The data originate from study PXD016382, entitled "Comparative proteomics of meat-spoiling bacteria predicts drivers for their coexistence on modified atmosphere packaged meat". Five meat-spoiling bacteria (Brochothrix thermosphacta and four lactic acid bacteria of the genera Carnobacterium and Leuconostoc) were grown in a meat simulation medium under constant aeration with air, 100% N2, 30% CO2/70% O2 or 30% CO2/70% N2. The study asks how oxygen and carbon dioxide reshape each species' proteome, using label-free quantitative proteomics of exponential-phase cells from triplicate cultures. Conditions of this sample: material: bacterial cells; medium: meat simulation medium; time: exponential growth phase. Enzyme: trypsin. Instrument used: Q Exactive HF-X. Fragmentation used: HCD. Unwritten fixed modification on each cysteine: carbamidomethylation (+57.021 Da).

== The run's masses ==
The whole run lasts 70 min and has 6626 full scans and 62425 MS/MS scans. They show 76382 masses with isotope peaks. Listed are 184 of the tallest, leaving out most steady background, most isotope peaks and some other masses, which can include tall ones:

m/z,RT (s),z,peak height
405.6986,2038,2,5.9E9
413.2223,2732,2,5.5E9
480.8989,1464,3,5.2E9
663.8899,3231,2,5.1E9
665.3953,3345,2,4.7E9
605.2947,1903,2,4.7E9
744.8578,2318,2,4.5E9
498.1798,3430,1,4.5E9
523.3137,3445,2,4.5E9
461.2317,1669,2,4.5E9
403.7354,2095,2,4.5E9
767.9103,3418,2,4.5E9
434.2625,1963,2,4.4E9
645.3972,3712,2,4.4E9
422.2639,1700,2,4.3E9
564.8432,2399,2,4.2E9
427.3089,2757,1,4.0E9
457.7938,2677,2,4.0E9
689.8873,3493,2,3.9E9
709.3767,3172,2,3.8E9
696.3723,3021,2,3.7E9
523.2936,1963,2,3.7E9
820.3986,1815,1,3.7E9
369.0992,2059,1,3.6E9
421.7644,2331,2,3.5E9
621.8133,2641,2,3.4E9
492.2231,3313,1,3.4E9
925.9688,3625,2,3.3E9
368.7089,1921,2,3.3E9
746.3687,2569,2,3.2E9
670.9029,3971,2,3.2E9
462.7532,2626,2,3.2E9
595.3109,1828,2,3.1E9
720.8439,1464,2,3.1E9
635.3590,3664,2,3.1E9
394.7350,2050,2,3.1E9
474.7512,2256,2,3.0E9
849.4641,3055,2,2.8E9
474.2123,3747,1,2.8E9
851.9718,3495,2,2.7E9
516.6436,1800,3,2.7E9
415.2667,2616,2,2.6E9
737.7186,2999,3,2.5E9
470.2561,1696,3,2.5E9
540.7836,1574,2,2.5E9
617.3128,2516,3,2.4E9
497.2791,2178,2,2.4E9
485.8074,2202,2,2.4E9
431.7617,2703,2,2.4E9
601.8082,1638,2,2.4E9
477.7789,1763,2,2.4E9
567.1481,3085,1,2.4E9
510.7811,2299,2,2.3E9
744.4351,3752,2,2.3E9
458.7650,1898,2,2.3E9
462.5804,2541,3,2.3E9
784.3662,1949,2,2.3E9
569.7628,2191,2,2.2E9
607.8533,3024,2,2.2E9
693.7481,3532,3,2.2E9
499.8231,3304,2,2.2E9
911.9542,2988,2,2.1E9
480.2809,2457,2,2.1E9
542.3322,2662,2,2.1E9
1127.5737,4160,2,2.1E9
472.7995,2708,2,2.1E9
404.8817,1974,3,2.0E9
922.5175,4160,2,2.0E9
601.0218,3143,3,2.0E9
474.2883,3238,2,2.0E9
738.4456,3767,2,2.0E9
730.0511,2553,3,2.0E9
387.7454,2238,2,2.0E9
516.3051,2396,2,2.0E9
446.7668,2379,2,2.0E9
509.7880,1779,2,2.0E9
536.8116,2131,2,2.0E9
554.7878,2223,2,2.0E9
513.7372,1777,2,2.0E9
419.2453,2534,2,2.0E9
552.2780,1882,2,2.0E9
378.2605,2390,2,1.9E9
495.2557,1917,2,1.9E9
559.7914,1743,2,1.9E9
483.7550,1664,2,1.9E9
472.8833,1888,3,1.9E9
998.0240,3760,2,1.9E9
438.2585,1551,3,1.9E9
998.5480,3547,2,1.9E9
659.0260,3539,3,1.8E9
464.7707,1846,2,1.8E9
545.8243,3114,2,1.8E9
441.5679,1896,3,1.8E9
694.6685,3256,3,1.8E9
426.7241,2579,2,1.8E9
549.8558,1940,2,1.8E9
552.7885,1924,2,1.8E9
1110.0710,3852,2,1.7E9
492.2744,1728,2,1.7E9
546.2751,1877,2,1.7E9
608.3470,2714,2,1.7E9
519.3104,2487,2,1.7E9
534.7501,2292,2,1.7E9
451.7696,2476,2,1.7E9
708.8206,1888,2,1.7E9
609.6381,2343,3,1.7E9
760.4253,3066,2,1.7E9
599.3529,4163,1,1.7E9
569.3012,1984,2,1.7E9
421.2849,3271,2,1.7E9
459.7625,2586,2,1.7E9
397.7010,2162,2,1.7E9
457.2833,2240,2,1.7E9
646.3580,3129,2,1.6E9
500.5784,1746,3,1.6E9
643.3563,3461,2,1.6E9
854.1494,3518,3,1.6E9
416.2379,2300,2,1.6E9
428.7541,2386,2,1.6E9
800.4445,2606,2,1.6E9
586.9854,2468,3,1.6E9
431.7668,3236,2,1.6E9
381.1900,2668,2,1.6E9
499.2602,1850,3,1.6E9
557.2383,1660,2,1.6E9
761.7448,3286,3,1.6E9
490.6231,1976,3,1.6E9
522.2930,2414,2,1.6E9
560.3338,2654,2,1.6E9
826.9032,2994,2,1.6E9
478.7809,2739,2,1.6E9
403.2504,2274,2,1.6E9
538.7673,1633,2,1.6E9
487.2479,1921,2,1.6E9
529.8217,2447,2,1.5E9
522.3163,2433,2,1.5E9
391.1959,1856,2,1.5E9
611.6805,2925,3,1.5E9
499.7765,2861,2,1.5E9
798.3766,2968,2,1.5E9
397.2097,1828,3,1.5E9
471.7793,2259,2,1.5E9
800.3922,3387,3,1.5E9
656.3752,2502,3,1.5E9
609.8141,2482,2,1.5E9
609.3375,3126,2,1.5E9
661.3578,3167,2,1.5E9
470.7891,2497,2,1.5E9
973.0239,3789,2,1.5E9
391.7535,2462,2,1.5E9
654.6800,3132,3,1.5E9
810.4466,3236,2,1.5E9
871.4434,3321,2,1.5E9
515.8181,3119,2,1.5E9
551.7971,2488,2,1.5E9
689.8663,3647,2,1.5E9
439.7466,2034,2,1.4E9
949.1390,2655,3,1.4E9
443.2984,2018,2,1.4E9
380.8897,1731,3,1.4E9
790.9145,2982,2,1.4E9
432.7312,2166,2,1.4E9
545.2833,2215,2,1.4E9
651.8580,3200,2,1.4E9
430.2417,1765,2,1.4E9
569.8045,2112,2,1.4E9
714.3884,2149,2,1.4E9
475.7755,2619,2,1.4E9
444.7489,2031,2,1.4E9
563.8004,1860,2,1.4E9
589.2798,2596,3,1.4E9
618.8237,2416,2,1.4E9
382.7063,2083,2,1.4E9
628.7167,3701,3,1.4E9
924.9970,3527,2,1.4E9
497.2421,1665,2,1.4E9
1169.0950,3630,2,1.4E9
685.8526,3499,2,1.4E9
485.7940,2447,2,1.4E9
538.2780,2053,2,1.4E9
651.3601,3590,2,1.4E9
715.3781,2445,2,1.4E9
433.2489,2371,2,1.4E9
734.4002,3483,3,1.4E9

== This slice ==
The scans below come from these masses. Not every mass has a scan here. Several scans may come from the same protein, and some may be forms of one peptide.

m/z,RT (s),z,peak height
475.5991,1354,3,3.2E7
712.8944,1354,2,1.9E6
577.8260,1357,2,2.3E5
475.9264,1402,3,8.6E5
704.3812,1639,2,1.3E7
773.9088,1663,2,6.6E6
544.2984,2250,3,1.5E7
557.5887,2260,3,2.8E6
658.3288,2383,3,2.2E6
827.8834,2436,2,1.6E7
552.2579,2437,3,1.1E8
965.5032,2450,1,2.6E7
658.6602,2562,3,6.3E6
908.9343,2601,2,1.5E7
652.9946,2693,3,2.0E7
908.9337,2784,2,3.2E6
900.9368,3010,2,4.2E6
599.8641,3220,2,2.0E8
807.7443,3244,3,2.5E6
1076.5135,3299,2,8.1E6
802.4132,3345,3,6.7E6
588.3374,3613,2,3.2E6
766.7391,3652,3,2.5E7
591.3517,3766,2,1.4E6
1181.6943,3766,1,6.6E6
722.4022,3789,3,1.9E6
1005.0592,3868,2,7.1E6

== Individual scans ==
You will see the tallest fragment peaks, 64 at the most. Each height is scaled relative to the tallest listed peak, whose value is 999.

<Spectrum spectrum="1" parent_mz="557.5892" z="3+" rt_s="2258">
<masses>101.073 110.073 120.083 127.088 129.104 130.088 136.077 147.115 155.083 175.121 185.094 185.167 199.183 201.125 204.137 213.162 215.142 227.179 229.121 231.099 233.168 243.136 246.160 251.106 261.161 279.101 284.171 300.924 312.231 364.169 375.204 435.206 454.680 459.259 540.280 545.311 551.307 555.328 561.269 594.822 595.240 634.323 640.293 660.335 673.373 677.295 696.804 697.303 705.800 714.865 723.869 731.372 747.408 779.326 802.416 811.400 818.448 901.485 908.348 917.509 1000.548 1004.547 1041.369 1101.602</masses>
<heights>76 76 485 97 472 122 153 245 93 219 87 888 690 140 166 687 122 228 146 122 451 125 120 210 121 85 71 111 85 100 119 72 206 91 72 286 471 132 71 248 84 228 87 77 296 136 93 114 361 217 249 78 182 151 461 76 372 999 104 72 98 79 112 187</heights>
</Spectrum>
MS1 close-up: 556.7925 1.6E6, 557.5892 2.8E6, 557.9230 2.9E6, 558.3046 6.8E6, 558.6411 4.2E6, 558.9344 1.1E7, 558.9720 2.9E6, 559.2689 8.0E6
Ion assignments: {"imm. F": 120.083, "y1-H2O": 129.104, "y1-NH3": 130.088, "y1": 147.115, "y2": 204.137, "a2": 233.168, "b2": 261.161, "y3": 364.169, "y4": 435.206, "y7-H2O++": 454.680, "y5": 595.240, "y11++": 677.295, "y12-H2O++": 696.804, "y12-H2O++ isotope": 697.303, "y12++": 705.800, "y13++": 779.326, "y7-H2O": 908.348}
Call: IFGPSKDW[Oxidation]ECACGK - fair, 70%; else another sequence or form - speculative, 30%
From: DNA-directed RNA polymerase subunit beta' (rpoC, A0AAW9JXY1), if the peptide is right

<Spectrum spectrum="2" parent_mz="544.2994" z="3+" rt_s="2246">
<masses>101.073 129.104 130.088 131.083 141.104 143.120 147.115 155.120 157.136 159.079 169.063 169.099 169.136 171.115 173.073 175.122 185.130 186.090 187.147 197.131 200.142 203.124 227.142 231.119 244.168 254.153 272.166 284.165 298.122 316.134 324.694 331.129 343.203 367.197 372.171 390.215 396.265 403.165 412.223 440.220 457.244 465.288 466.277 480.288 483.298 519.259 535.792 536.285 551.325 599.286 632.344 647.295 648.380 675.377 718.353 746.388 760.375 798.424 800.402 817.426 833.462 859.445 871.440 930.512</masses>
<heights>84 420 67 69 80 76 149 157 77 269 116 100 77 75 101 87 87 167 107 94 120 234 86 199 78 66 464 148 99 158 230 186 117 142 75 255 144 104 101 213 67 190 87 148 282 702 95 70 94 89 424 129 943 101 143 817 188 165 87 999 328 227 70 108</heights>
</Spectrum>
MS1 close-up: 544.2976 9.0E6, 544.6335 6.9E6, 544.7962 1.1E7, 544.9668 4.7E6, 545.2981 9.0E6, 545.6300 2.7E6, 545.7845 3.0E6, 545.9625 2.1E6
Ion assignments: {"a2": 143.120, "b2": 171.115, "y1": 175.122, "y8-NH3++": 457.244, "y6": 718.353, "y7-NH3": 800.402, "y7": 817.426, "y8": 930.512}
Call: GIPSRMGLVLDMSPR as its M+2 isotope - tentative, 40%; else another sequence or form - tentative, 60%
From: DNA-directed RNA polymerase subunit beta' (rpoC, A0AAW9JXY1), if the peptide is right

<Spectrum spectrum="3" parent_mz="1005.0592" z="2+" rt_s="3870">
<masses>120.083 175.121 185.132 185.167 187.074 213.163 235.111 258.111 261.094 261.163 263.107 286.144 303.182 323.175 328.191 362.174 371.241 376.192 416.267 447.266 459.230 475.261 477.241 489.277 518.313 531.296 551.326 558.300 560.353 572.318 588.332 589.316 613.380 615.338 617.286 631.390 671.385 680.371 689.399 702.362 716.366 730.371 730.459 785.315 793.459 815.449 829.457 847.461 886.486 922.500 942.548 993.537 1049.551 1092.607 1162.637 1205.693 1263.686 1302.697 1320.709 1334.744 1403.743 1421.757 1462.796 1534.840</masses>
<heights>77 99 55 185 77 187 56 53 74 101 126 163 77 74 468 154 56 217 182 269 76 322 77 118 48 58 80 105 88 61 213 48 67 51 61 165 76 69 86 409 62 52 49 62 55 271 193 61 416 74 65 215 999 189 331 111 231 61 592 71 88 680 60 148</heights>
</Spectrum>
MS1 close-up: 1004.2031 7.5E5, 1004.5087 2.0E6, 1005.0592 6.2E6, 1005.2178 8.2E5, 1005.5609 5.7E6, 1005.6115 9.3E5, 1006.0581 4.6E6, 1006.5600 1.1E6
Ion assignments: {"imm. F": 120.083, "y1": 175.121, "internal AI": 185.132, "a2": 185.167, "b2": 213.163, "internal YA": 235.111, "internal FL": 261.163, "internal DF": 263.107, "y2": 303.182, "b3": 328.191, "internal VDF": 362.174, "internal DFL": 376.192, "y3": 416.267, "a4": 447.266, "b4": 475.261, "internal DFLT": 477.241, "y4": 531.296, "b6-H2O": 671.385, "b6": 689.399, "y6": 702.362, "y7": 815.449, "b8-H2O": 829.457, "b8": 847.461, "y8": 886.486, "b9-H2O": 942.548, "y9": 1049.551, "y10": 1162.637, "y11": 1263.686, "y12-H2O": 1302.697, "y12": 1320.709, "y13-H2O": 1403.743, "y13": 1421.757, "y14": 1534.840}
Call: IVDFLTGTIYAINGDIQR - good, 90%
From: Cell division protein SepF (sepF, A0AAW9K9C4)
Looks chimeric with: EGVMEQEIVAEIEYQLK/2 at m/z 1004.51, with b2 187.074, b3 286.144, y4 551.326, y5 680.371, y6 793.459, y7 922.500, y8 993.537, y9 1092.607, y10 1205.693, y11 1334.744, y12 1462.796

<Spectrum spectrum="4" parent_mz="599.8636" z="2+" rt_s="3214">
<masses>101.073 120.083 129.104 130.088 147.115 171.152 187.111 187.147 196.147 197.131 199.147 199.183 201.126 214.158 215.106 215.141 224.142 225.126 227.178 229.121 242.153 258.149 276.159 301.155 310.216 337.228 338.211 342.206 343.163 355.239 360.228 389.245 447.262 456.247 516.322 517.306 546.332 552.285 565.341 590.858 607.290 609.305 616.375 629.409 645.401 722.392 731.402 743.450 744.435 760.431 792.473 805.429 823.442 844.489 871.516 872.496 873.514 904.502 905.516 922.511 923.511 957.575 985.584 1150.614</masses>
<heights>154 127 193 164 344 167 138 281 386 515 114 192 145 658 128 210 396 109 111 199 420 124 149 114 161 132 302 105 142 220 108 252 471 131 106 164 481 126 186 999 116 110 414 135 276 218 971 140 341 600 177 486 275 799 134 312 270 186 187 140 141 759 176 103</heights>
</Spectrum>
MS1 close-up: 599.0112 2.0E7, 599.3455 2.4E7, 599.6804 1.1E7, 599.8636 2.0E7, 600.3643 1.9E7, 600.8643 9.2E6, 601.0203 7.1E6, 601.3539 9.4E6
Ion assignments: {"a1": 101.073, "y1-H2O": 129.104, "y1-NH3": 130.088, "y1": 147.115, "internal DV-CO": 187.111, "internal LL-CO": 199.183, "internal LD-CO": 201.126, "a2": 214.158, "internal DV": 215.106, "b2-H2O": 224.142, "b2-NH3": 225.126, "internal LL": 227.178, "internal LD": 229.121, "b2": 242.153, "y2-H2O": 258.149, "y2": 276.159, "b3-H2O": 337.228, "b3-NH3": 338.211, "internal LLD": 342.206, "internal DVQ": 343.163, "b3": 355.239, "y3": 389.245, "y4": 517.306, "b5-H2O": 565.341, "parent-H2O++": 590.858, "y5": 616.375, "y6": 731.402, "b7-H2O": 792.473, "y7": 844.489, "y8": 957.575}
Call: QLLLDVQLEK - firm, 99%
From: DNA-directed RNA polymerase subunit beta' (rpoC, A0AAW9JXY1)
Looks chimeric with: VVTHDGITVLDVVSNVK/3 at m/z 599.01, with b2 199.147, y3 360.228, y4 447.262, y5 546.332, b5 552.285, b6 609.305, y6 645.401, b7 722.392, y7 760.431, b8 823.442, y8 873.514, b9 922.511

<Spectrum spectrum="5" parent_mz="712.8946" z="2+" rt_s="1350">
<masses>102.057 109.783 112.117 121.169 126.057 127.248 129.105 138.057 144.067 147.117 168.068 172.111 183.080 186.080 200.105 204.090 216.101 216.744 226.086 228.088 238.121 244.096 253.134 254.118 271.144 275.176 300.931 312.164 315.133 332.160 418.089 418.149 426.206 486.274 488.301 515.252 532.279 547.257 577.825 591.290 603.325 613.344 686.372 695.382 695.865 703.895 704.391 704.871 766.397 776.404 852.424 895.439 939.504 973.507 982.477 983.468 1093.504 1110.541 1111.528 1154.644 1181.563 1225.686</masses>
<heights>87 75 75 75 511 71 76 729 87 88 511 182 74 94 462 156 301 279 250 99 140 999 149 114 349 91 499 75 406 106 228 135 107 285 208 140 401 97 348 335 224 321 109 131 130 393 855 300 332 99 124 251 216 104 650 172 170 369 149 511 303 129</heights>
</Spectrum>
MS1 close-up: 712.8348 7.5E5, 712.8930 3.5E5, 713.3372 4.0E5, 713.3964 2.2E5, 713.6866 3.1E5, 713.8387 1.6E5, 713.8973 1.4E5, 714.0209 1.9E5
Ion assignments: {"y1-H2O": 129.105, "y1": 147.117, "a2": 172.111, "b2-NH3": 183.080, "b2": 200.105, "b3-H2O": 253.134, "b3-NH3": 254.118, "b3": 271.144, "y2": 275.176, "y4": 486.274, "y10++": 577.825, "y11++": 613.344, "parent-H2O++": 703.895, "y10": 1154.644, "y11": 1225.686}
Call: QAAPTTNRVPNQK - good, 90%
From: Cell division protein SepF (sepF, A0AAW9K9C4)
Looks chimeric with: NEAQSEYDANRK/2 at m/z 712.83, with b2 244.096, b3 315.133, y4 488.301, y5 603.325, y6 766.397, y7 895.439, y8 982.477, y9 1110.541

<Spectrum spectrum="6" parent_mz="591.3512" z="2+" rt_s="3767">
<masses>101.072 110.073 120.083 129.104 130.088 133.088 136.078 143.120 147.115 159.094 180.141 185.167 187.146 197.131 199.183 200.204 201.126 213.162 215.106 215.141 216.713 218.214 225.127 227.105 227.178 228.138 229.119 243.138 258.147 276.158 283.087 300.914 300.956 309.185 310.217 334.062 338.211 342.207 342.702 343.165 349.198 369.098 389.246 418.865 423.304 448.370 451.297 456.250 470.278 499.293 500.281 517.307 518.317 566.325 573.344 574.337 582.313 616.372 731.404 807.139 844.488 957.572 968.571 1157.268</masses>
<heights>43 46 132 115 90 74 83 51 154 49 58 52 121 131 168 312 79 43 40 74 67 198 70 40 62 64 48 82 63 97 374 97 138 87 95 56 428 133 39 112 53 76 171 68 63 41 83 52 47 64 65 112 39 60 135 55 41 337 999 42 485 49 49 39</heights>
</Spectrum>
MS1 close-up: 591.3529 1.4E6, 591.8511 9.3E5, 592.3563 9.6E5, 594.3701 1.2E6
Relative to scan 4, the neutral mass is about 17.02 Da lighter. Shared peaks include scan 4's y1, y2, y3, y4, y5, y6, y7 and y8. Shifted by that mass: scan 4's b2 to 225.127, b3 to 338.211.
Ion assignments: {"imm. Q": 101.072, "y1-H2O": 129.104, "y1-NH3": 130.088, "y1": 147.115, "a2": 197.131, "internal LL-CO": 199.183, "internal LD-CO": 201.126, "internal DV": 215.106, "internal LE-CO": 215.141, "b2": 225.127, "internal LL": 227.178, "internal VQ": 228.138, "internal LD": 229.119, "internal LE": 243.138, "y2-H2O": 258.147, "y2": 276.158, "a3": 310.217, "b3": 338.211, "internal LLD": 342.207, "internal DVQ": 343.165, "y3": 389.246, "a4": 423.304, "b4": 451.297, "internal LDVQ": 456.250, "y8-H2O++": 470.278, "y4-H2O": 499.293, "y4-NH3": 500.281, "y4": 517.307, "b5": 566.325, "y5": 616.372, "y6": 731.404, "y7": 844.488, "y8": 957.572}
Call: [Gln->pyro-Glu]-QLLLDVQLEK - firm, 99%
From: DNA-directed RNA polymerase subunit beta' (rpoC, A0AAW9JXY1)

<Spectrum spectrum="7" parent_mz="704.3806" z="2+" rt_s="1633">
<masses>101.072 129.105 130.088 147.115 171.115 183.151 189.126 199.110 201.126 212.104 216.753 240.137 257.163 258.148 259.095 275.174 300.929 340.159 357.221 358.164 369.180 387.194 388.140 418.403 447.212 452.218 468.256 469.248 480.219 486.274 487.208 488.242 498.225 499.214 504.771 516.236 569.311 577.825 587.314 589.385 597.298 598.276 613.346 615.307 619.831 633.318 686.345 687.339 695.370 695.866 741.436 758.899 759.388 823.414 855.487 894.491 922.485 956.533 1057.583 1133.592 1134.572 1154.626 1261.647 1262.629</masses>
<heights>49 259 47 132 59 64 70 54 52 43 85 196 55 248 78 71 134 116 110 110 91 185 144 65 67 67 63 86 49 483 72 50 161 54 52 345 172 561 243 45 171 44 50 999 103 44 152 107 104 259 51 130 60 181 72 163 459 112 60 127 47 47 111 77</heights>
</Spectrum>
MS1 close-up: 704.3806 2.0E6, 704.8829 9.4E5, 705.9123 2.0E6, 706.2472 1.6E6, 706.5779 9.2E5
Relative to scan 5, this peptide measures about 17.03 Da lighter. Recurring here: that scan's y1, y2, y4, y10, y10++ and y11++.
Ion assignments: {"imm. Q": 101.072, "y1-H2O": 129.105, "y1-NH3": 130.088, "y1": 147.115, "internal AAP": 240.137, "y2-H2O": 257.163, "y2-NH3": 258.148, "y2": 275.174, "b5": 452.218, "y4-NH3": 469.248, "y4": 486.274, "y10-NH3++": 569.311, "y10++": 577.825, "y11++": 613.346, "parent-H2O++": 695.370, "parent-NH3++": 695.866, "y6": 741.436, "b8": 823.414, "y7": 855.487, "a9": 894.491, "b9": 922.485, "y8": 956.533, "y9": 1057.583, "b11": 1133.592, "y10": 1154.626, "b12": 1261.647}
Call: [Gln->pyro-Glu]-QAAPTTNRVPNQK - firm, 99%
From: Cell division protein SepF (sepF, A0AAW9K9C4)

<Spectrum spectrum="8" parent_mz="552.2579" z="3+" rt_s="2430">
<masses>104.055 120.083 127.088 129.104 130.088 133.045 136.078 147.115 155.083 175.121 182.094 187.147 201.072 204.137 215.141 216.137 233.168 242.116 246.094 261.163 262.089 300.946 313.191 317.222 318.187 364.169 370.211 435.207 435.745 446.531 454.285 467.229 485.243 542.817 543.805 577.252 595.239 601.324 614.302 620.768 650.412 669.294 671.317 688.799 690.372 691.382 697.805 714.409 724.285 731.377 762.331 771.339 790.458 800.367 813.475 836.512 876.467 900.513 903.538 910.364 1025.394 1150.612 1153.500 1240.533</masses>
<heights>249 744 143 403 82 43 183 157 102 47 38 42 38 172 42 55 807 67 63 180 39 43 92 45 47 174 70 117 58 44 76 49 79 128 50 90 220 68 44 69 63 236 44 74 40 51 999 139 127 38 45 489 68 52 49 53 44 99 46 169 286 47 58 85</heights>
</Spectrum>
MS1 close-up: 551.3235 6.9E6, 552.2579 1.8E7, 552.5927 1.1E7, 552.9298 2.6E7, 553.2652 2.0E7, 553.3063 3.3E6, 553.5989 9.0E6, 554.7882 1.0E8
Ion assignments: {"imm. F": 120.083, "internal GP-CO": 127.088, "y1-H2O": 129.104, "y1-NH3": 130.088, "imm. C(cam)": 133.045, "y1": 147.115, "internal GP": 155.083, "y2": 204.137, "internal SK": 216.137, "a2": 233.168, "internal GPS": 242.116, "b2": 261.163, "internal PSK": 313.191, "b3": 318.187, "y3": 364.169, "internal GPSK": 370.211, "y4": 435.207, "y11+++": 446.531, "y9++": 577.252, "y5": 595.239, "internal PSKDW": 614.302, "y10++": 620.768, "y11++": 669.294, "y12-H2O++": 688.799, "y12++": 697.805, "y6": 724.285, "y13-H2O++": 762.331, "y13++": 771.339, "y7": 910.364, "y8": 1025.394, "y9": 1153.500, "y10": 1240.533}
Call: IFGPSKDWECACGK - firm, 99%
From: DNA-directed RNA polymerase subunit beta' (rpoC, A0AAW9JXY1)

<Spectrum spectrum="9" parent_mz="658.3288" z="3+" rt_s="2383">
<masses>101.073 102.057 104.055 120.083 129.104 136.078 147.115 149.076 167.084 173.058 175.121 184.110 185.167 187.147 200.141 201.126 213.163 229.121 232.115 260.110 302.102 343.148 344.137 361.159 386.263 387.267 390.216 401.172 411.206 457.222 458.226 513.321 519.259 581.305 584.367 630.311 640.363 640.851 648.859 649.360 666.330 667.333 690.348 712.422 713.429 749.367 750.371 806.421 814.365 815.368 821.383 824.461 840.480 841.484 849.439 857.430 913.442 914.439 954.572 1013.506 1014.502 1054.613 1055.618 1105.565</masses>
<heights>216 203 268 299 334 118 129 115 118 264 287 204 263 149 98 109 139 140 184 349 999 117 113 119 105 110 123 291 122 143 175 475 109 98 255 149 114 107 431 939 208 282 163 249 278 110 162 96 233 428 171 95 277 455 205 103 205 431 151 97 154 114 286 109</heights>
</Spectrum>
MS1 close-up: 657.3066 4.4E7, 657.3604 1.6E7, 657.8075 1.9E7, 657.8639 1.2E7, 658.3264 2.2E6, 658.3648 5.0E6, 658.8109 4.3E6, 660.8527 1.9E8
Ion assignments: nothing assigned
Call: not identified

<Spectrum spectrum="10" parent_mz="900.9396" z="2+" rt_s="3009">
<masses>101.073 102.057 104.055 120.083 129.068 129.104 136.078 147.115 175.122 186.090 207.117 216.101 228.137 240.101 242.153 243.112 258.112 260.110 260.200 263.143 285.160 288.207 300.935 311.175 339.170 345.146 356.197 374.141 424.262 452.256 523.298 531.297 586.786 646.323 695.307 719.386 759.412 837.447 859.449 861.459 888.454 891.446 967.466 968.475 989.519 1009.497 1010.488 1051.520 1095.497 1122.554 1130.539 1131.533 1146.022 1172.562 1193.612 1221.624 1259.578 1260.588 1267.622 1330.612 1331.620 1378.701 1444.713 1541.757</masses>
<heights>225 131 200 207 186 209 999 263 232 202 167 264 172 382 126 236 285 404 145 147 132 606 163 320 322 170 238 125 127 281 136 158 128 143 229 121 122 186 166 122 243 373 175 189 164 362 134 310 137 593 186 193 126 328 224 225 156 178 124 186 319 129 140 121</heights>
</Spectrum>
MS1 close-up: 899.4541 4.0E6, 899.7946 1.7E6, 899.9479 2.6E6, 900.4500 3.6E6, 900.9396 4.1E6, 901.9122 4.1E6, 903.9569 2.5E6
Ion assignments: {"imm. Q": 101.073, "imm. E": 102.057, "imm. M": 104.055, "imm. F": 120.083, "y1-H2O": 129.104, "imm. Y": 136.078, "y1": 147.115, "internal GAE-H2O": 240.101, "internal GQG": 243.112, "internal GAE": 258.112, "b2": 260.110, "y2": 260.200, "y7": 719.386, "y9": 861.459, "y10": 989.519, "y12": 1193.612, "y14": 1378.701, "y15": 1541.757}
Call: MQYGQGFQAAMGAEAIK - firm, 99%
From: DNA-directed RNA polymerase subunit beta' (rpoC, A0AAW9JXY1)

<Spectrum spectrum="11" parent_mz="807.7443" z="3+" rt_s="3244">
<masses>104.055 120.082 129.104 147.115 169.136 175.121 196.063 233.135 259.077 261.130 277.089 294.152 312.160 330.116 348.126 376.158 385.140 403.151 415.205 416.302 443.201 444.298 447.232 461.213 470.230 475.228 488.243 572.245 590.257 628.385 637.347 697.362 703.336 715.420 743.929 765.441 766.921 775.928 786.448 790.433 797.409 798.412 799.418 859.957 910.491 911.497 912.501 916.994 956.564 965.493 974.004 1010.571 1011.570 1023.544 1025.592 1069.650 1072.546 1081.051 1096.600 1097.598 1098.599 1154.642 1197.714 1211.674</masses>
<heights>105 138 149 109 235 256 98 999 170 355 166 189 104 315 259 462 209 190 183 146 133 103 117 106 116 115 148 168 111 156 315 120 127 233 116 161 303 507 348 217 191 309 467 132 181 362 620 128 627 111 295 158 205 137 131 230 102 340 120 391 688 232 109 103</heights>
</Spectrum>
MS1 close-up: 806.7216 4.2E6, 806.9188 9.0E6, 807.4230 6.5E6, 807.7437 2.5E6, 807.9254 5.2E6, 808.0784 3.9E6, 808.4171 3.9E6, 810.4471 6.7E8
Ion assignments: {"imm. M": 104.055, "imm. F": 120.082, "y1": 175.121, "a2": 233.135, "b2": 261.130, "b3-CH4SO": 312.160, "b3": 376.158, "y3": 416.302, "a4": 447.232, "b4": 475.228, "b5-NH3": 572.245, "y5": 628.385, "y6": 715.420, "y15++": 859.957, "y9": 956.564, "y17-NH3++": 965.493, "y17++": 974.004, "y18++": 1023.544, "y10": 1069.650, "y19-NH3++": 1072.546, "y19++": 1081.051, "y11": 1197.714}
Call: M[Oxidation]IDVNNFENMQIGLASPDKIR - firm, 99%
From: DNA-directed RNA polymerase subunit beta' (rpoC, A0AAW9JXY1)
Looks chimeric with: EM[Oxidation]AIELFKPFVM[Oxidation]K/2 at m/z 807.93, with y1 147.115, b2 277.089, y2 294.152, b3 348.126, b4 461.213, b5 590.257, y5 637.347, y6 765.441, y8 1025.592, y9 1154.642

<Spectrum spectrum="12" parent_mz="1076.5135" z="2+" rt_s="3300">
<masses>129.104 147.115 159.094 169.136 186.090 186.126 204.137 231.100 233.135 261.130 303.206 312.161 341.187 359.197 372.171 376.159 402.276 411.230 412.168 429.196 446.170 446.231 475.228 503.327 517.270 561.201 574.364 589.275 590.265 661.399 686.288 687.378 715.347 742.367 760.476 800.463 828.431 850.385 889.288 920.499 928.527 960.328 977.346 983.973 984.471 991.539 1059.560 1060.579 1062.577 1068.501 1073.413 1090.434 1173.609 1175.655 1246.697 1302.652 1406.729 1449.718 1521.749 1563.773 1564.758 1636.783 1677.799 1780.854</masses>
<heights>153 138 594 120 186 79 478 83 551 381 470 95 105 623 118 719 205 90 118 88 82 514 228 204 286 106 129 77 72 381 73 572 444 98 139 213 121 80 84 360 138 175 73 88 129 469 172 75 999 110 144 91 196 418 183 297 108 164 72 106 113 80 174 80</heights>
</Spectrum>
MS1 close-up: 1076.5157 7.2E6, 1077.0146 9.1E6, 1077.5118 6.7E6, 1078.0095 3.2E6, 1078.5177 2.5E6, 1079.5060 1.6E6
Compared with scan 11, the neutral mass is about 269.20 Da lighter. Shared peaks include that scan's b2, b3 and b4. Shifted by that mass: scan 11's y5 to 359.197 (y3 here), y6 to 446.231 (y4 here), y9 to 687.378 (y7 here), y10 to 800.463 (y8 here), y11 to 928.527 (y9 here).
Ion assignments: {"y1-H2O": 129.104, "y1": 147.115, "a2": 233.135, "b2": 261.130, "b3-CH4SO": 312.161, "y3-H2O": 341.187, "y3": 359.197, "b3": 376.159, "b4-CH4SO": 411.230, "y4": 446.231, "b4": 475.228, "y5": 517.270, "b5": 589.275, "b6-NH3": 686.288, "y7": 687.378, "y8": 800.463, "b7": 850.385, "y9": 928.527, "y10": 1059.560, "y11": 1173.609, "y12": 1302.652, "y13": 1449.718, "y14": 1563.773, "y15": 1677.799}
Call: M[Oxidation]IDVNNFENMQIGLASPDK - good, 90%
From: DNA-directed RNA polymerase subunit beta' (rpoC, A0AAW9JXY1)

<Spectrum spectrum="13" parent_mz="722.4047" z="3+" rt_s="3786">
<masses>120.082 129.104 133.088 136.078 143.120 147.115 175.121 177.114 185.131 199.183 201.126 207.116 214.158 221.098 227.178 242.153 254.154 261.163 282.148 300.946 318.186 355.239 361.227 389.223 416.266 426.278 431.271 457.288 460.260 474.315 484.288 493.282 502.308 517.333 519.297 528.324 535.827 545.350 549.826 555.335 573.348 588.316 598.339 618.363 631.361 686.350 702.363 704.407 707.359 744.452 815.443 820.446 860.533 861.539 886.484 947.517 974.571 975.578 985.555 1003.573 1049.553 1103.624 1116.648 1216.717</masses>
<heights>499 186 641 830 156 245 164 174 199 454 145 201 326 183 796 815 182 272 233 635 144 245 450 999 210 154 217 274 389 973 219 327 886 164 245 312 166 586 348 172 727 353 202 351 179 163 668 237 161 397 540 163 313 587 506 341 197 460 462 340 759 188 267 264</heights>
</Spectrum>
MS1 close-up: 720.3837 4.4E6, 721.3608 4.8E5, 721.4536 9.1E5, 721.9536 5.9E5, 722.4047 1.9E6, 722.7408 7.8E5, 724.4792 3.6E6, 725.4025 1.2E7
Against scan 3, the neutral mass is about 156.09 Da heavier. Shared peaks include that scan's y1, y3, y6, y7, y8 and y9. Shifted by that mass: scan 3's b3 to 484.288 (b4 here), b4 to 631.361 (b5 here).
Ion assignments: {"imm. F": 120.082, "imm. Y": 136.078, "y1": 175.121, "y3": 416.266, "b4": 484.288, "b9-H2O++": 493.282, "b10-H2O++": 549.826, "y5": 588.316, "b5": 631.361, "y6": 702.363, "b6": 744.452, "y7": 815.443, "y8": 886.484, "a9": 975.578, "b9-H2O": 985.555, "b9": 1003.573, "y9": 1049.553, "b10": 1116.648}
Call: RIVDFLTGTIYAINGDIQR - firm, 99%
From: Cell division protein SepF (sepF, A0AAW9K9C4)

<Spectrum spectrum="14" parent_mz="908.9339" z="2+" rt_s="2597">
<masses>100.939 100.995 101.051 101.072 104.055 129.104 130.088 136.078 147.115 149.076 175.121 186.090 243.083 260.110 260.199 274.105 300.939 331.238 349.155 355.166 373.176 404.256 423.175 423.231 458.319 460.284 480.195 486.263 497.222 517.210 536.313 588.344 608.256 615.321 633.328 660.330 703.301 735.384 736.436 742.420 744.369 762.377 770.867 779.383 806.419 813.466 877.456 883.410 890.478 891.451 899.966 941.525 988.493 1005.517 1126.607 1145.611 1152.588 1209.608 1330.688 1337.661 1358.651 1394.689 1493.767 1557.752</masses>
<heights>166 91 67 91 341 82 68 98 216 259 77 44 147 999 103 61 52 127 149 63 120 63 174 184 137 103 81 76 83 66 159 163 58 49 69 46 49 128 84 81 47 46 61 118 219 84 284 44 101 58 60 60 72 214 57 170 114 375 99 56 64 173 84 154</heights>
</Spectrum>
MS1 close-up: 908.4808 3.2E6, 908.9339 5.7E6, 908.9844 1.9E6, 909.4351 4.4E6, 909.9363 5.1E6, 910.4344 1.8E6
Relative to scan 10, this peptide measures about 15.99 Da heavier. Recurring here: scan 10's b2, y1 and y2. Shifted by that mass: that scan's y7 to 735.384, y9 to 877.456, y10 to 1005.517, y12 to 1209.608, y14 to 1394.689.
Ion assignments: {"imm. Q": 101.072, "imm. M": 104.055, "y1-H2O": 129.104, "y1-NH3": 130.088, "imm. Y": 136.078, "y1": 147.115, "internal GQ": 186.090, "b2-NH3": 243.083, "b2": 260.110, "y2": 260.199, "y3": 331.238, "internal QYG": 349.155, "b3": 423.175, "y4": 460.284, "b4": 480.195, "y6": 588.344, "b5": 608.256, "y13-H2O++": 660.330, "y7": 735.384, "y8-CH4SO": 742.420, "y15-NH3++": 770.867, "y15++": 779.383, "y8": 806.419, "y9": 877.456, "y10-NH3": 988.493, "y10": 1005.517, "y12-CH4SO": 1145.611, "y11": 1152.588, "y12": 1209.608, "y14-CH4SO": 1330.688, "y13": 1337.661, "y14": 1394.689, "y15": 1557.752}
Call: MQYGQGFQAAM[Oxidation]GAEAIK - firm, 99%
From: DNA-directed RNA polymerase subunit beta' (rpoC, A0AAW9JXY1)

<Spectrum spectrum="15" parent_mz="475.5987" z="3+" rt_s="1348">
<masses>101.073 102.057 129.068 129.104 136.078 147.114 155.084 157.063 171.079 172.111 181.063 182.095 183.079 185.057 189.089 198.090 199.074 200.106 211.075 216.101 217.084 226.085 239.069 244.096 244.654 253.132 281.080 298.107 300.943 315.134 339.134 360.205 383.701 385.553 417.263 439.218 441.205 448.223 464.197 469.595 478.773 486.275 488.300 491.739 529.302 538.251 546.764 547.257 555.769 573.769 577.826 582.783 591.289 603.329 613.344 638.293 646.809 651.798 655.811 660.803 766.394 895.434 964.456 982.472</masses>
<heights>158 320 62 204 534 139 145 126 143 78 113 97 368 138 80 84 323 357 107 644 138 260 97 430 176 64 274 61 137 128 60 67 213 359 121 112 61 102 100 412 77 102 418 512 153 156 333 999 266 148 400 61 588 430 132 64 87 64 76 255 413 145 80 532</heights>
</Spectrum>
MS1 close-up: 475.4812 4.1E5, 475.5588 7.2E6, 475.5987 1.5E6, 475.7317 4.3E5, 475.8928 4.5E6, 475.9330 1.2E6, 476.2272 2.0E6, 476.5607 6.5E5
Same neutral mass as scan 5, at another charge and at about the same time. Recurring here: scan 5's b2, y1, y4, y10++ and y11++.
Ion assignments: {"a1": 101.073, "y1-H2O": 129.104, "y1": 147.114, "a2": 172.111, "b2-H2O": 182.095, "b2-NH3": 183.079, "b2": 200.106, "b3-H2O": 253.132, "y10+++": 385.553, "parent-H2O+++": 469.595, "y8++": 478.773, "y4": 486.275, "y9++": 529.302, "y10++": 577.826, "y11++": 613.344}
Call: QAAPTTNRVPNQK - firm, 99%
From: Cell division protein SepF (sepF, A0AAW9K9C4)

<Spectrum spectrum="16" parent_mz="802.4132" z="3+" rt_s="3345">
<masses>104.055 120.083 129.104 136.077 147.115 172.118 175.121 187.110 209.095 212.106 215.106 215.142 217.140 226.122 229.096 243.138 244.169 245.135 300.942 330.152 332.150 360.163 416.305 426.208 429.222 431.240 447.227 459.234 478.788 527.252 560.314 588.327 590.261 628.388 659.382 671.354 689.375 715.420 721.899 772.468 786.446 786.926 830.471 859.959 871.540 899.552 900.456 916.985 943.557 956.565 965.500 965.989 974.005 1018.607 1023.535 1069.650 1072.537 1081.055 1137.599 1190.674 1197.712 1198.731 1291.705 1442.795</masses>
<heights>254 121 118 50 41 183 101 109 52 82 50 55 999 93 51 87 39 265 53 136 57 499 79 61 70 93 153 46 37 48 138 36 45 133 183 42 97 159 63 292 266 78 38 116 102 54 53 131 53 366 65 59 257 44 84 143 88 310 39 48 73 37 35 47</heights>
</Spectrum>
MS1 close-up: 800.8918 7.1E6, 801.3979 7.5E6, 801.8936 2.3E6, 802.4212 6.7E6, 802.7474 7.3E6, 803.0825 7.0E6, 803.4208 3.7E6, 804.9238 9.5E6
Against scan 11, this peptide measures about 15.99 Da lighter. The peaks in common include scan 11's y6, y9, y10, y11, y15++, y17++, y18++ and y19++. Shifted by that mass: that scan's b2 to 245.135, b3 to 360.163, b4 to 459.234.
Ion assignments: {"imm. M": 104.055, "imm. F": 120.083, "y1": 175.121, "internal DV-CO": 187.110, "internal DV": 215.106, "a2": 217.140, "internal NN": 229.096, "b2": 245.135, "b3": 360.163, "y3": 416.305, "a4": 431.240, "b4": 459.234, "y9++": 478.788, "y5": 628.388, "y6": 715.420, "y13++": 721.899, "y15++": 859.959, "y8": 899.552, "y16++": 916.985, "y9": 956.565, "y17-NH3++": 965.500, "y17++": 974.005, "y18++": 1023.535, "y10": 1069.650, "y19-NH3++": 1072.537, "y19++": 1081.055, "y20++": 1137.599, "y11": 1197.712, "y13": 1442.795}
Call: MIDVNNFENMQIGLASPDKIR - firm, 99%
From: DNA-directed RNA polymerase subunit beta' (rpoC, A0AAW9JXY1)
Looks chimeric with: NKPTFTPNVDTGDFVIVINADK/3 at m/z 802.43, with y1 147.115, y4 447.227, y5 560.314, y6 659.382, b6 689.375, y7 772.468, y8 871.540, y9 1018.607, y12 1291.705

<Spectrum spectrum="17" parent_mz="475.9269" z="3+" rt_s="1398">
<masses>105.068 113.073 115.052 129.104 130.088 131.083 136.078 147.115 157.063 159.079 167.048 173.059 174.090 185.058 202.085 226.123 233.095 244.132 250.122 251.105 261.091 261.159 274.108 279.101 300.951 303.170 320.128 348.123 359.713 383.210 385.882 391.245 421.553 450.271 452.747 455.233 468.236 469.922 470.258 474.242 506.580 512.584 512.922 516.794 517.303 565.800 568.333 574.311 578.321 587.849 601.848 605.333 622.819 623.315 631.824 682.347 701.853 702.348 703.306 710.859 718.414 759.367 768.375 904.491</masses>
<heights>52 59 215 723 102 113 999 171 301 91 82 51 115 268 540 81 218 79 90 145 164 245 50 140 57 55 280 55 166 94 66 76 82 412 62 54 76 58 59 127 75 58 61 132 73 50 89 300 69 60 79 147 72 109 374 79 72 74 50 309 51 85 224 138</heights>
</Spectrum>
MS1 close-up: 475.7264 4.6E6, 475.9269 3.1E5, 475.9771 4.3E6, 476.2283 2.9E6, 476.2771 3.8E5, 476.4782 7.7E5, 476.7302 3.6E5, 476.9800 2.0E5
Ion assignments: nothing assigned
Call: no peptide assigned

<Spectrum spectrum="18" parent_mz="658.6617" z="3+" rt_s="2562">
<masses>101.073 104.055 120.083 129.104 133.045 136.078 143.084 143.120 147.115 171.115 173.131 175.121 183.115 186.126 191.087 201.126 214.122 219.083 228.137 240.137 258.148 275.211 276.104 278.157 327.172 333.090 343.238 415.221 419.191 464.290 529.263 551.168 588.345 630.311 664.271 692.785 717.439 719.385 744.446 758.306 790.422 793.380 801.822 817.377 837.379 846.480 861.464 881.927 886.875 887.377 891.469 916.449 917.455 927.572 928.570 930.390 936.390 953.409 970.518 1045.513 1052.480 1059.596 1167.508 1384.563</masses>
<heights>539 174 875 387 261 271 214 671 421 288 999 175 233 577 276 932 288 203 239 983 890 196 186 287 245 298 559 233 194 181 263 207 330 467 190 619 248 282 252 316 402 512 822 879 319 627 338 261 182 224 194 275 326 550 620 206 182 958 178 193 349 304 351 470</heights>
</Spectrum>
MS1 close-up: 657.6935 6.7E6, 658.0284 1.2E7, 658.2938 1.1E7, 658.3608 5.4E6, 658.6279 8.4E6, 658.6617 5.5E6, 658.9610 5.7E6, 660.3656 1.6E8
Ion assignments: {"imm. Q": 101.073, "imm. M": 104.055, "imm. F": 120.083, "y1-H2O": 129.104, "imm. Y": 136.078, "y1": 147.115, "b7++": 419.191, "y6": 588.345, "y7": 719.385, "y8": 790.422, "b7": 837.379, "y9": 861.464}
Call: RM[Oxidation]QYGQGFQAAMGAEAIK as its M+1 isotope - good, 85%; else another sequence or form - speculative, 15%
From: DNA-directed RNA polymerase subunit beta' (rpoC, A0AAW9JXY1)

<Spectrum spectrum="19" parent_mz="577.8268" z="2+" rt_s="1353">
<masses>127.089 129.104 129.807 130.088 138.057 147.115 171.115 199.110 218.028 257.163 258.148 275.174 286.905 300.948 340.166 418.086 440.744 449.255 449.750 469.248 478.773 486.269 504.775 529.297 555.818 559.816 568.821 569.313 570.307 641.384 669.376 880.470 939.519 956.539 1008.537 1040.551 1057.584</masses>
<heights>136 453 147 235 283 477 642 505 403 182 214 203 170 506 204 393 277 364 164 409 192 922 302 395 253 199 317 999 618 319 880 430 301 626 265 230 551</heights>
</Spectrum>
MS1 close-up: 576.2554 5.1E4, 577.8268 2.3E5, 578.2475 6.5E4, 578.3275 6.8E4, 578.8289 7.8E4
Compared with scan 15, this peptide measures about 270.14 Da lighter. Recurring here: that scan's y1, y4, y8++ and y9++.
Ion assignments: {"y1-H2O": 129.104, "y1-NH3": 130.088, "y1": 147.115, "a2": 171.115, "b2": 199.110, "y2-H2O": 257.163, "y2-NH3": 258.148, "y2": 275.174, "internal PNQ": 340.166, "b8++": 440.744, "y4-NH3": 469.248, "y8++": 478.773, "y4": 486.269, "b9++": 504.775, "y9++": 529.297, "parent-H2O++": 568.821, "parent-NH3++": 569.313, "b5": 570.307, "a6": 641.384, "b6": 669.376, "b8": 880.470, "y8-NH3": 939.519, "y8": 956.539, "b9": 1008.537, "y9-NH3": 1040.551, "y9": 1057.584}
Call: PTTNRVPNQK - firm, 99%
From: Cell division protein SepF (sepF, A0AAW9K9C4)

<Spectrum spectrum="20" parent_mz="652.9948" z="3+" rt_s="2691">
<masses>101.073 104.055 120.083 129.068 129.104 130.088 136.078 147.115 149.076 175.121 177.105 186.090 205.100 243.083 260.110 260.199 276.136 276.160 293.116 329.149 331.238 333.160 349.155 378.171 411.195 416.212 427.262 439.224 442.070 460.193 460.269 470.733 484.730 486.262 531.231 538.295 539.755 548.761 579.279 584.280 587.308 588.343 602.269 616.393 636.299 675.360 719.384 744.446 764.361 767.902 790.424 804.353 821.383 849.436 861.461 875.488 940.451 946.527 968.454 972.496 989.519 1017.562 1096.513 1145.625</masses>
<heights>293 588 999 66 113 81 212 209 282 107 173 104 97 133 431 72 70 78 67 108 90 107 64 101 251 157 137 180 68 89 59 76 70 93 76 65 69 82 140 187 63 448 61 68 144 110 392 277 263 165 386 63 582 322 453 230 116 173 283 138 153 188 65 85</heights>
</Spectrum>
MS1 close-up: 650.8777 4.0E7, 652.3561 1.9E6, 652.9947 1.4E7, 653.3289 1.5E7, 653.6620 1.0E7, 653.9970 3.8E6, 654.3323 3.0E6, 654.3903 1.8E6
Compared with scan 10, this peptide measures about 156.10 Da heavier. Shared peaks include that scan's y1, y2, y7, y9 and y10. Moved by the same mass: that scan's b2 to 416.212 (b3 here).
Ion assignments: {"imm. Q": 101.073, "imm. M": 104.055, "imm. F": 120.083, "internal GA": 129.068, "y1-H2O": 129.104, "y1-NH3": 130.088, "imm. Y": 136.078, "y1": 147.115, "internal GF-CO": 177.105, "internal GQ": 186.090, "internal GF": 205.100, "internal MQ": 260.110, "y2": 260.199, "internal FQ": 276.136, "internal GAEA": 329.149, "y3": 331.238, "internal QGF": 333.160, "internal QYG": 349.155, "b7++": 411.195, "b3": 416.212, "b8++": 484.730, "y10-H2O++": 486.262, "b9-H2O++": 539.755, "b9++": 548.761, "b4": 579.279, "b10++": 584.280, "y6": 588.343, "b5": 636.299, "y7": 719.384, "b6": 764.361, "y8": 790.424, "b7-NH3": 804.353, "b7": 821.383, "y9": 861.461, "b8": 968.454, "y10-NH3": 972.496, "y10": 989.519, "b9": 1096.513}
Call: RMQYGQGFQAAMGAEAIK - firm, 99%
From: DNA-directed RNA polymerase subunit beta' (rpoC, A0AAW9JXY1)

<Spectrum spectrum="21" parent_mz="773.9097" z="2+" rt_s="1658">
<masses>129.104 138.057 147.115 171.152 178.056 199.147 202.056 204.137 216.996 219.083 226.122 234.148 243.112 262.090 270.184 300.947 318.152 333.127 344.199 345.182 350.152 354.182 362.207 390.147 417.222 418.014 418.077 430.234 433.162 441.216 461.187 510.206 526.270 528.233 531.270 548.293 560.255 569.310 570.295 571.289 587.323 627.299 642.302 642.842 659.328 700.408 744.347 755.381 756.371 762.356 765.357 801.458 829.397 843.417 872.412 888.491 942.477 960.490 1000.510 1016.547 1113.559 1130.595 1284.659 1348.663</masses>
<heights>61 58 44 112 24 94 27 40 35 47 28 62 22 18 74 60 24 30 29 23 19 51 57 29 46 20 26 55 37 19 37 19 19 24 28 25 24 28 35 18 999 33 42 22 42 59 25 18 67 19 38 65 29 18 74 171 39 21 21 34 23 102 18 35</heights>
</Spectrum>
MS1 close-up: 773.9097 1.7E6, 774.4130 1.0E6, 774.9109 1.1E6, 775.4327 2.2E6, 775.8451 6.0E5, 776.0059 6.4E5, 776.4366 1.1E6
Ion assignments: {"y1-H2O": 129.104, "y1": 147.115, "a2": 171.152, "b2": 199.147, "internal AM[Oxidation]": 219.083, "internal PQ": 226.122, "y2": 234.148, "internal NQ": 243.112, "internal M[Oxidation]N": 262.090, "b3": 270.184, "internal VAM[Oxidation]": 318.152, "internal AM[Oxidation]N": 333.127, "y3-H2O": 344.199, "y3-NH3": 345.182, "internal PQQ": 354.182, "y3": 362.207, "internal M[Oxidation]NQ": 390.147, "b4": 417.222, "internal QSTI": 430.234, "internal PQQS": 441.216, "internal AM[Oxidation]NQ": 461.187, "b5": 531.270, "y5-H2O": 569.310, "y5-NH3": 570.295, "y5": 587.323, "b6-NH3": 642.302, "b6": 659.328, "y6": 700.408, "y7": 801.458, "b8-H2O": 829.397, "y8": 888.491, "b9-H2O": 942.477, "b9": 960.490, "y9": 1016.547, "y10-NH3": 1113.559, "y10": 1130.595, "y12": 1348.663}
Call: VVAM[Oxidation]NQSTIPQQSK - firm, 99%
From: Cell division protein SepF (sepF, A0AAW9K9C4)

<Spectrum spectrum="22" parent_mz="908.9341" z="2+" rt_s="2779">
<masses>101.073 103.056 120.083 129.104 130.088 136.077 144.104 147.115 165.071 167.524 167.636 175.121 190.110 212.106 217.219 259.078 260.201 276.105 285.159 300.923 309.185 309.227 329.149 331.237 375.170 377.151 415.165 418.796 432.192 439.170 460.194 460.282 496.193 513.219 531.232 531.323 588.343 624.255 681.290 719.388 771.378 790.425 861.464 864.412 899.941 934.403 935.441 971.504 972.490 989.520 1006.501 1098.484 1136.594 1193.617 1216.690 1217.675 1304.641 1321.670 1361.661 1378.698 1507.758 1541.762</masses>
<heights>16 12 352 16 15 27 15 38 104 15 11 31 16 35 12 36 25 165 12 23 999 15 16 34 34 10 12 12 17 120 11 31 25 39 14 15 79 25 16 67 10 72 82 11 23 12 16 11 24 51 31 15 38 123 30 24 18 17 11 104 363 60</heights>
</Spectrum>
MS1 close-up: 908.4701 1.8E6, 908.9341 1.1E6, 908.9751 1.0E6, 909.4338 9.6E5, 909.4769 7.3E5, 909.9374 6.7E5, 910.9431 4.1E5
Same precursor as scan 14, but 3 min later. A modification may sit on another residue here, which would move the fragments between the two sites. The peaks in common include that scan's y1, y2, y3, y4 and y6.
Ion assignments: {"imm. Q": 101.073, "imm. F": 120.083, "y1-H2O": 129.104, "y1-NH3": 130.088, "imm. Y": 136.077, "y1": 147.115, "b2-CH4SO": 212.106, "b2-NH3": 259.078, "y2": 260.201, "b2": 276.105, "internal GAEA": 329.149, "y3": 331.237, "b3-CH4SO": 375.170, "b4-CH4SO": 432.192, "b3": 439.170, "y4": 460.282, "b4": 496.193, "y5": 531.323, "y6": 588.343, "b5": 624.255, "y7": 719.388, "y15++": 771.378, "y8": 790.425, "y9": 861.464, "y10-H2O": 971.504, "y10-NH3": 972.490, "y10": 989.520, "b10": 1098.484, "y11": 1136.594, "y12": 1193.617, "y13-NH3": 1304.641, "y13": 1321.670, "y14-NH3": 1361.661, "y14": 1378.698, "y15": 1541.762}
Call: M[Oxidation]QYGQGFQAAMGAEAIK - firm, 99%
From: DNA-directed RNA polymerase subunit beta' (rpoC, A0AAW9JXY1)

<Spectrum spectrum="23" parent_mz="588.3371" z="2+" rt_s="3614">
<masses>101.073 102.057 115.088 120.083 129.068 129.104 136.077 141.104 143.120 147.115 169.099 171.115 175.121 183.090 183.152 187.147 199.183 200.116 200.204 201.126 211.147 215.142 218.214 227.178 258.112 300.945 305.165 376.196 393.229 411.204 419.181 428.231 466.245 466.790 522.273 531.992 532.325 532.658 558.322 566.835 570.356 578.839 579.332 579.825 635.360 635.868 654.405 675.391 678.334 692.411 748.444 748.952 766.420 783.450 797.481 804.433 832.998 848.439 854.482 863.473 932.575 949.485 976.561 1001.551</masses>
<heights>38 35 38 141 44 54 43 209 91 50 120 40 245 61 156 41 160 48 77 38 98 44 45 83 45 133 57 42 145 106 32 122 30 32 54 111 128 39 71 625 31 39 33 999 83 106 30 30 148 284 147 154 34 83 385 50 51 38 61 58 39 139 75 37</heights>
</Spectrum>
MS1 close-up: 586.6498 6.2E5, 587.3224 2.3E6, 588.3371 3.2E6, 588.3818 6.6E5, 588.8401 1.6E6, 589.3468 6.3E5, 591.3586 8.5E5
Ion assignments: {"imm. E": 102.057, "imm. F": 120.083, "y1": 175.121, "b1": 200.116, "y2-NH3": 305.165, "y3": 393.229, "b3-NH3": 411.204, "b3": 428.231, "y4": 522.273, "parent-H2O++": 579.332, "parent-NH3++": 579.825, "y5": 635.360, "b5": 654.405, "y6": 748.444, "b6-NH3": 766.420, "b6": 783.450, "b7": 854.482, "y7": 863.473, "y8": 976.561, "b8": 1001.551}
Call: [Carbamyl]-RLDILEAFR - good, 85%; else another sequence or form - speculative, 15%
From: DNA-directed RNA polymerase subunit beta' (rpoC, A0AAW9JXY1)

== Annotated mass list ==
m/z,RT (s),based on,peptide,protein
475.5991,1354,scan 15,QAAPTTNRVPNQK,sepF
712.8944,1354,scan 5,QAAPTTNRVPNQK,sepF
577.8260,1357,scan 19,PTTNRVPNQK,sepF
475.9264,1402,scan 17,no label,-
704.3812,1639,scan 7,[Gln->pyro-Glu]-QAAPTTNRVPNQK,sepF
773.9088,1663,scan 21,VVAM[Oxidation]NQSTIPQQSK,sepF
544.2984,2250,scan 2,GIPSRMGLVLDMSPR as its M+2 isotope (only a guess),"rpoC, if the peptide is right"
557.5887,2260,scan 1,IFGPSKDW[Oxidation]ECACGK (uncertain),"rpoC, if the peptide is right"
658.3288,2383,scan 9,no label,-
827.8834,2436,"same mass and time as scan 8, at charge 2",IFGPSKDWECACGK,rpoC
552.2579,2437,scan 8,IFGPSKDWECACGK,rpoC
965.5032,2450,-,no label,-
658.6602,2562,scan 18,RM[Oxidation]QYGQGFQAAMGAEAIK as its M+1 isotope,rpoC
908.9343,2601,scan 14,MQYGQGFQAAM[Oxidation]GAEAIK,rpoC
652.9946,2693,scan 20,RMQYGQGFQAAMGAEAIK,rpoC
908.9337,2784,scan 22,M[Oxidation]QYGQGFQAAMGAEAIK,rpoC
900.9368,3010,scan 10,MQYGQGFQAAMGAEAIK,rpoC
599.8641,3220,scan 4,QLLLDVQLEK,rpoC
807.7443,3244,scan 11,M[Oxidation]IDVNNFENMQIGLASPDKIR,rpoC
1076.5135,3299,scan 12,M[Oxidation]IDVNNFENMQIGLASPDK,rpoC
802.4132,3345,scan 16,MIDVNNFENMQIGLASPDKIR,rpoC
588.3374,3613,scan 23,[Carbamyl]-RLDILEAFR,rpoC
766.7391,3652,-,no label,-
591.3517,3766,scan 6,[Gln->pyro-Glu]-QLLLDVQLEK,rpoC
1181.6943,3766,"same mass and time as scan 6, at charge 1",[Gln->pyro-Glu]-QLLLDVQLEK,rpoC
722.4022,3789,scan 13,RIVDFLTGTIYAINGDIQR,sepF
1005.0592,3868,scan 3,IVDFLTGTIYAINGDIQR,sepF

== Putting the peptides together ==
- Scans 3, 5, 7, 13, 15, 19 and 21: 5 peptides of Cell division protein SepF (sepF, A0AAW9K9C4). These scans cover residues 50-62, 66-79 and 118-136 of its 165 residues.
- Scans 4, 6, 8, 10, 11, 12, 14, 16, 18, 20, 22 and 23: 7 peptides of DNA-directed RNA polymerase subunit beta' (rpoC, A0AAW9JXY1). These scans cover residues 1-21, 51-64, 159-186 and 209-217 of its 1215 residues. Scans 1 and 2 may belong here too.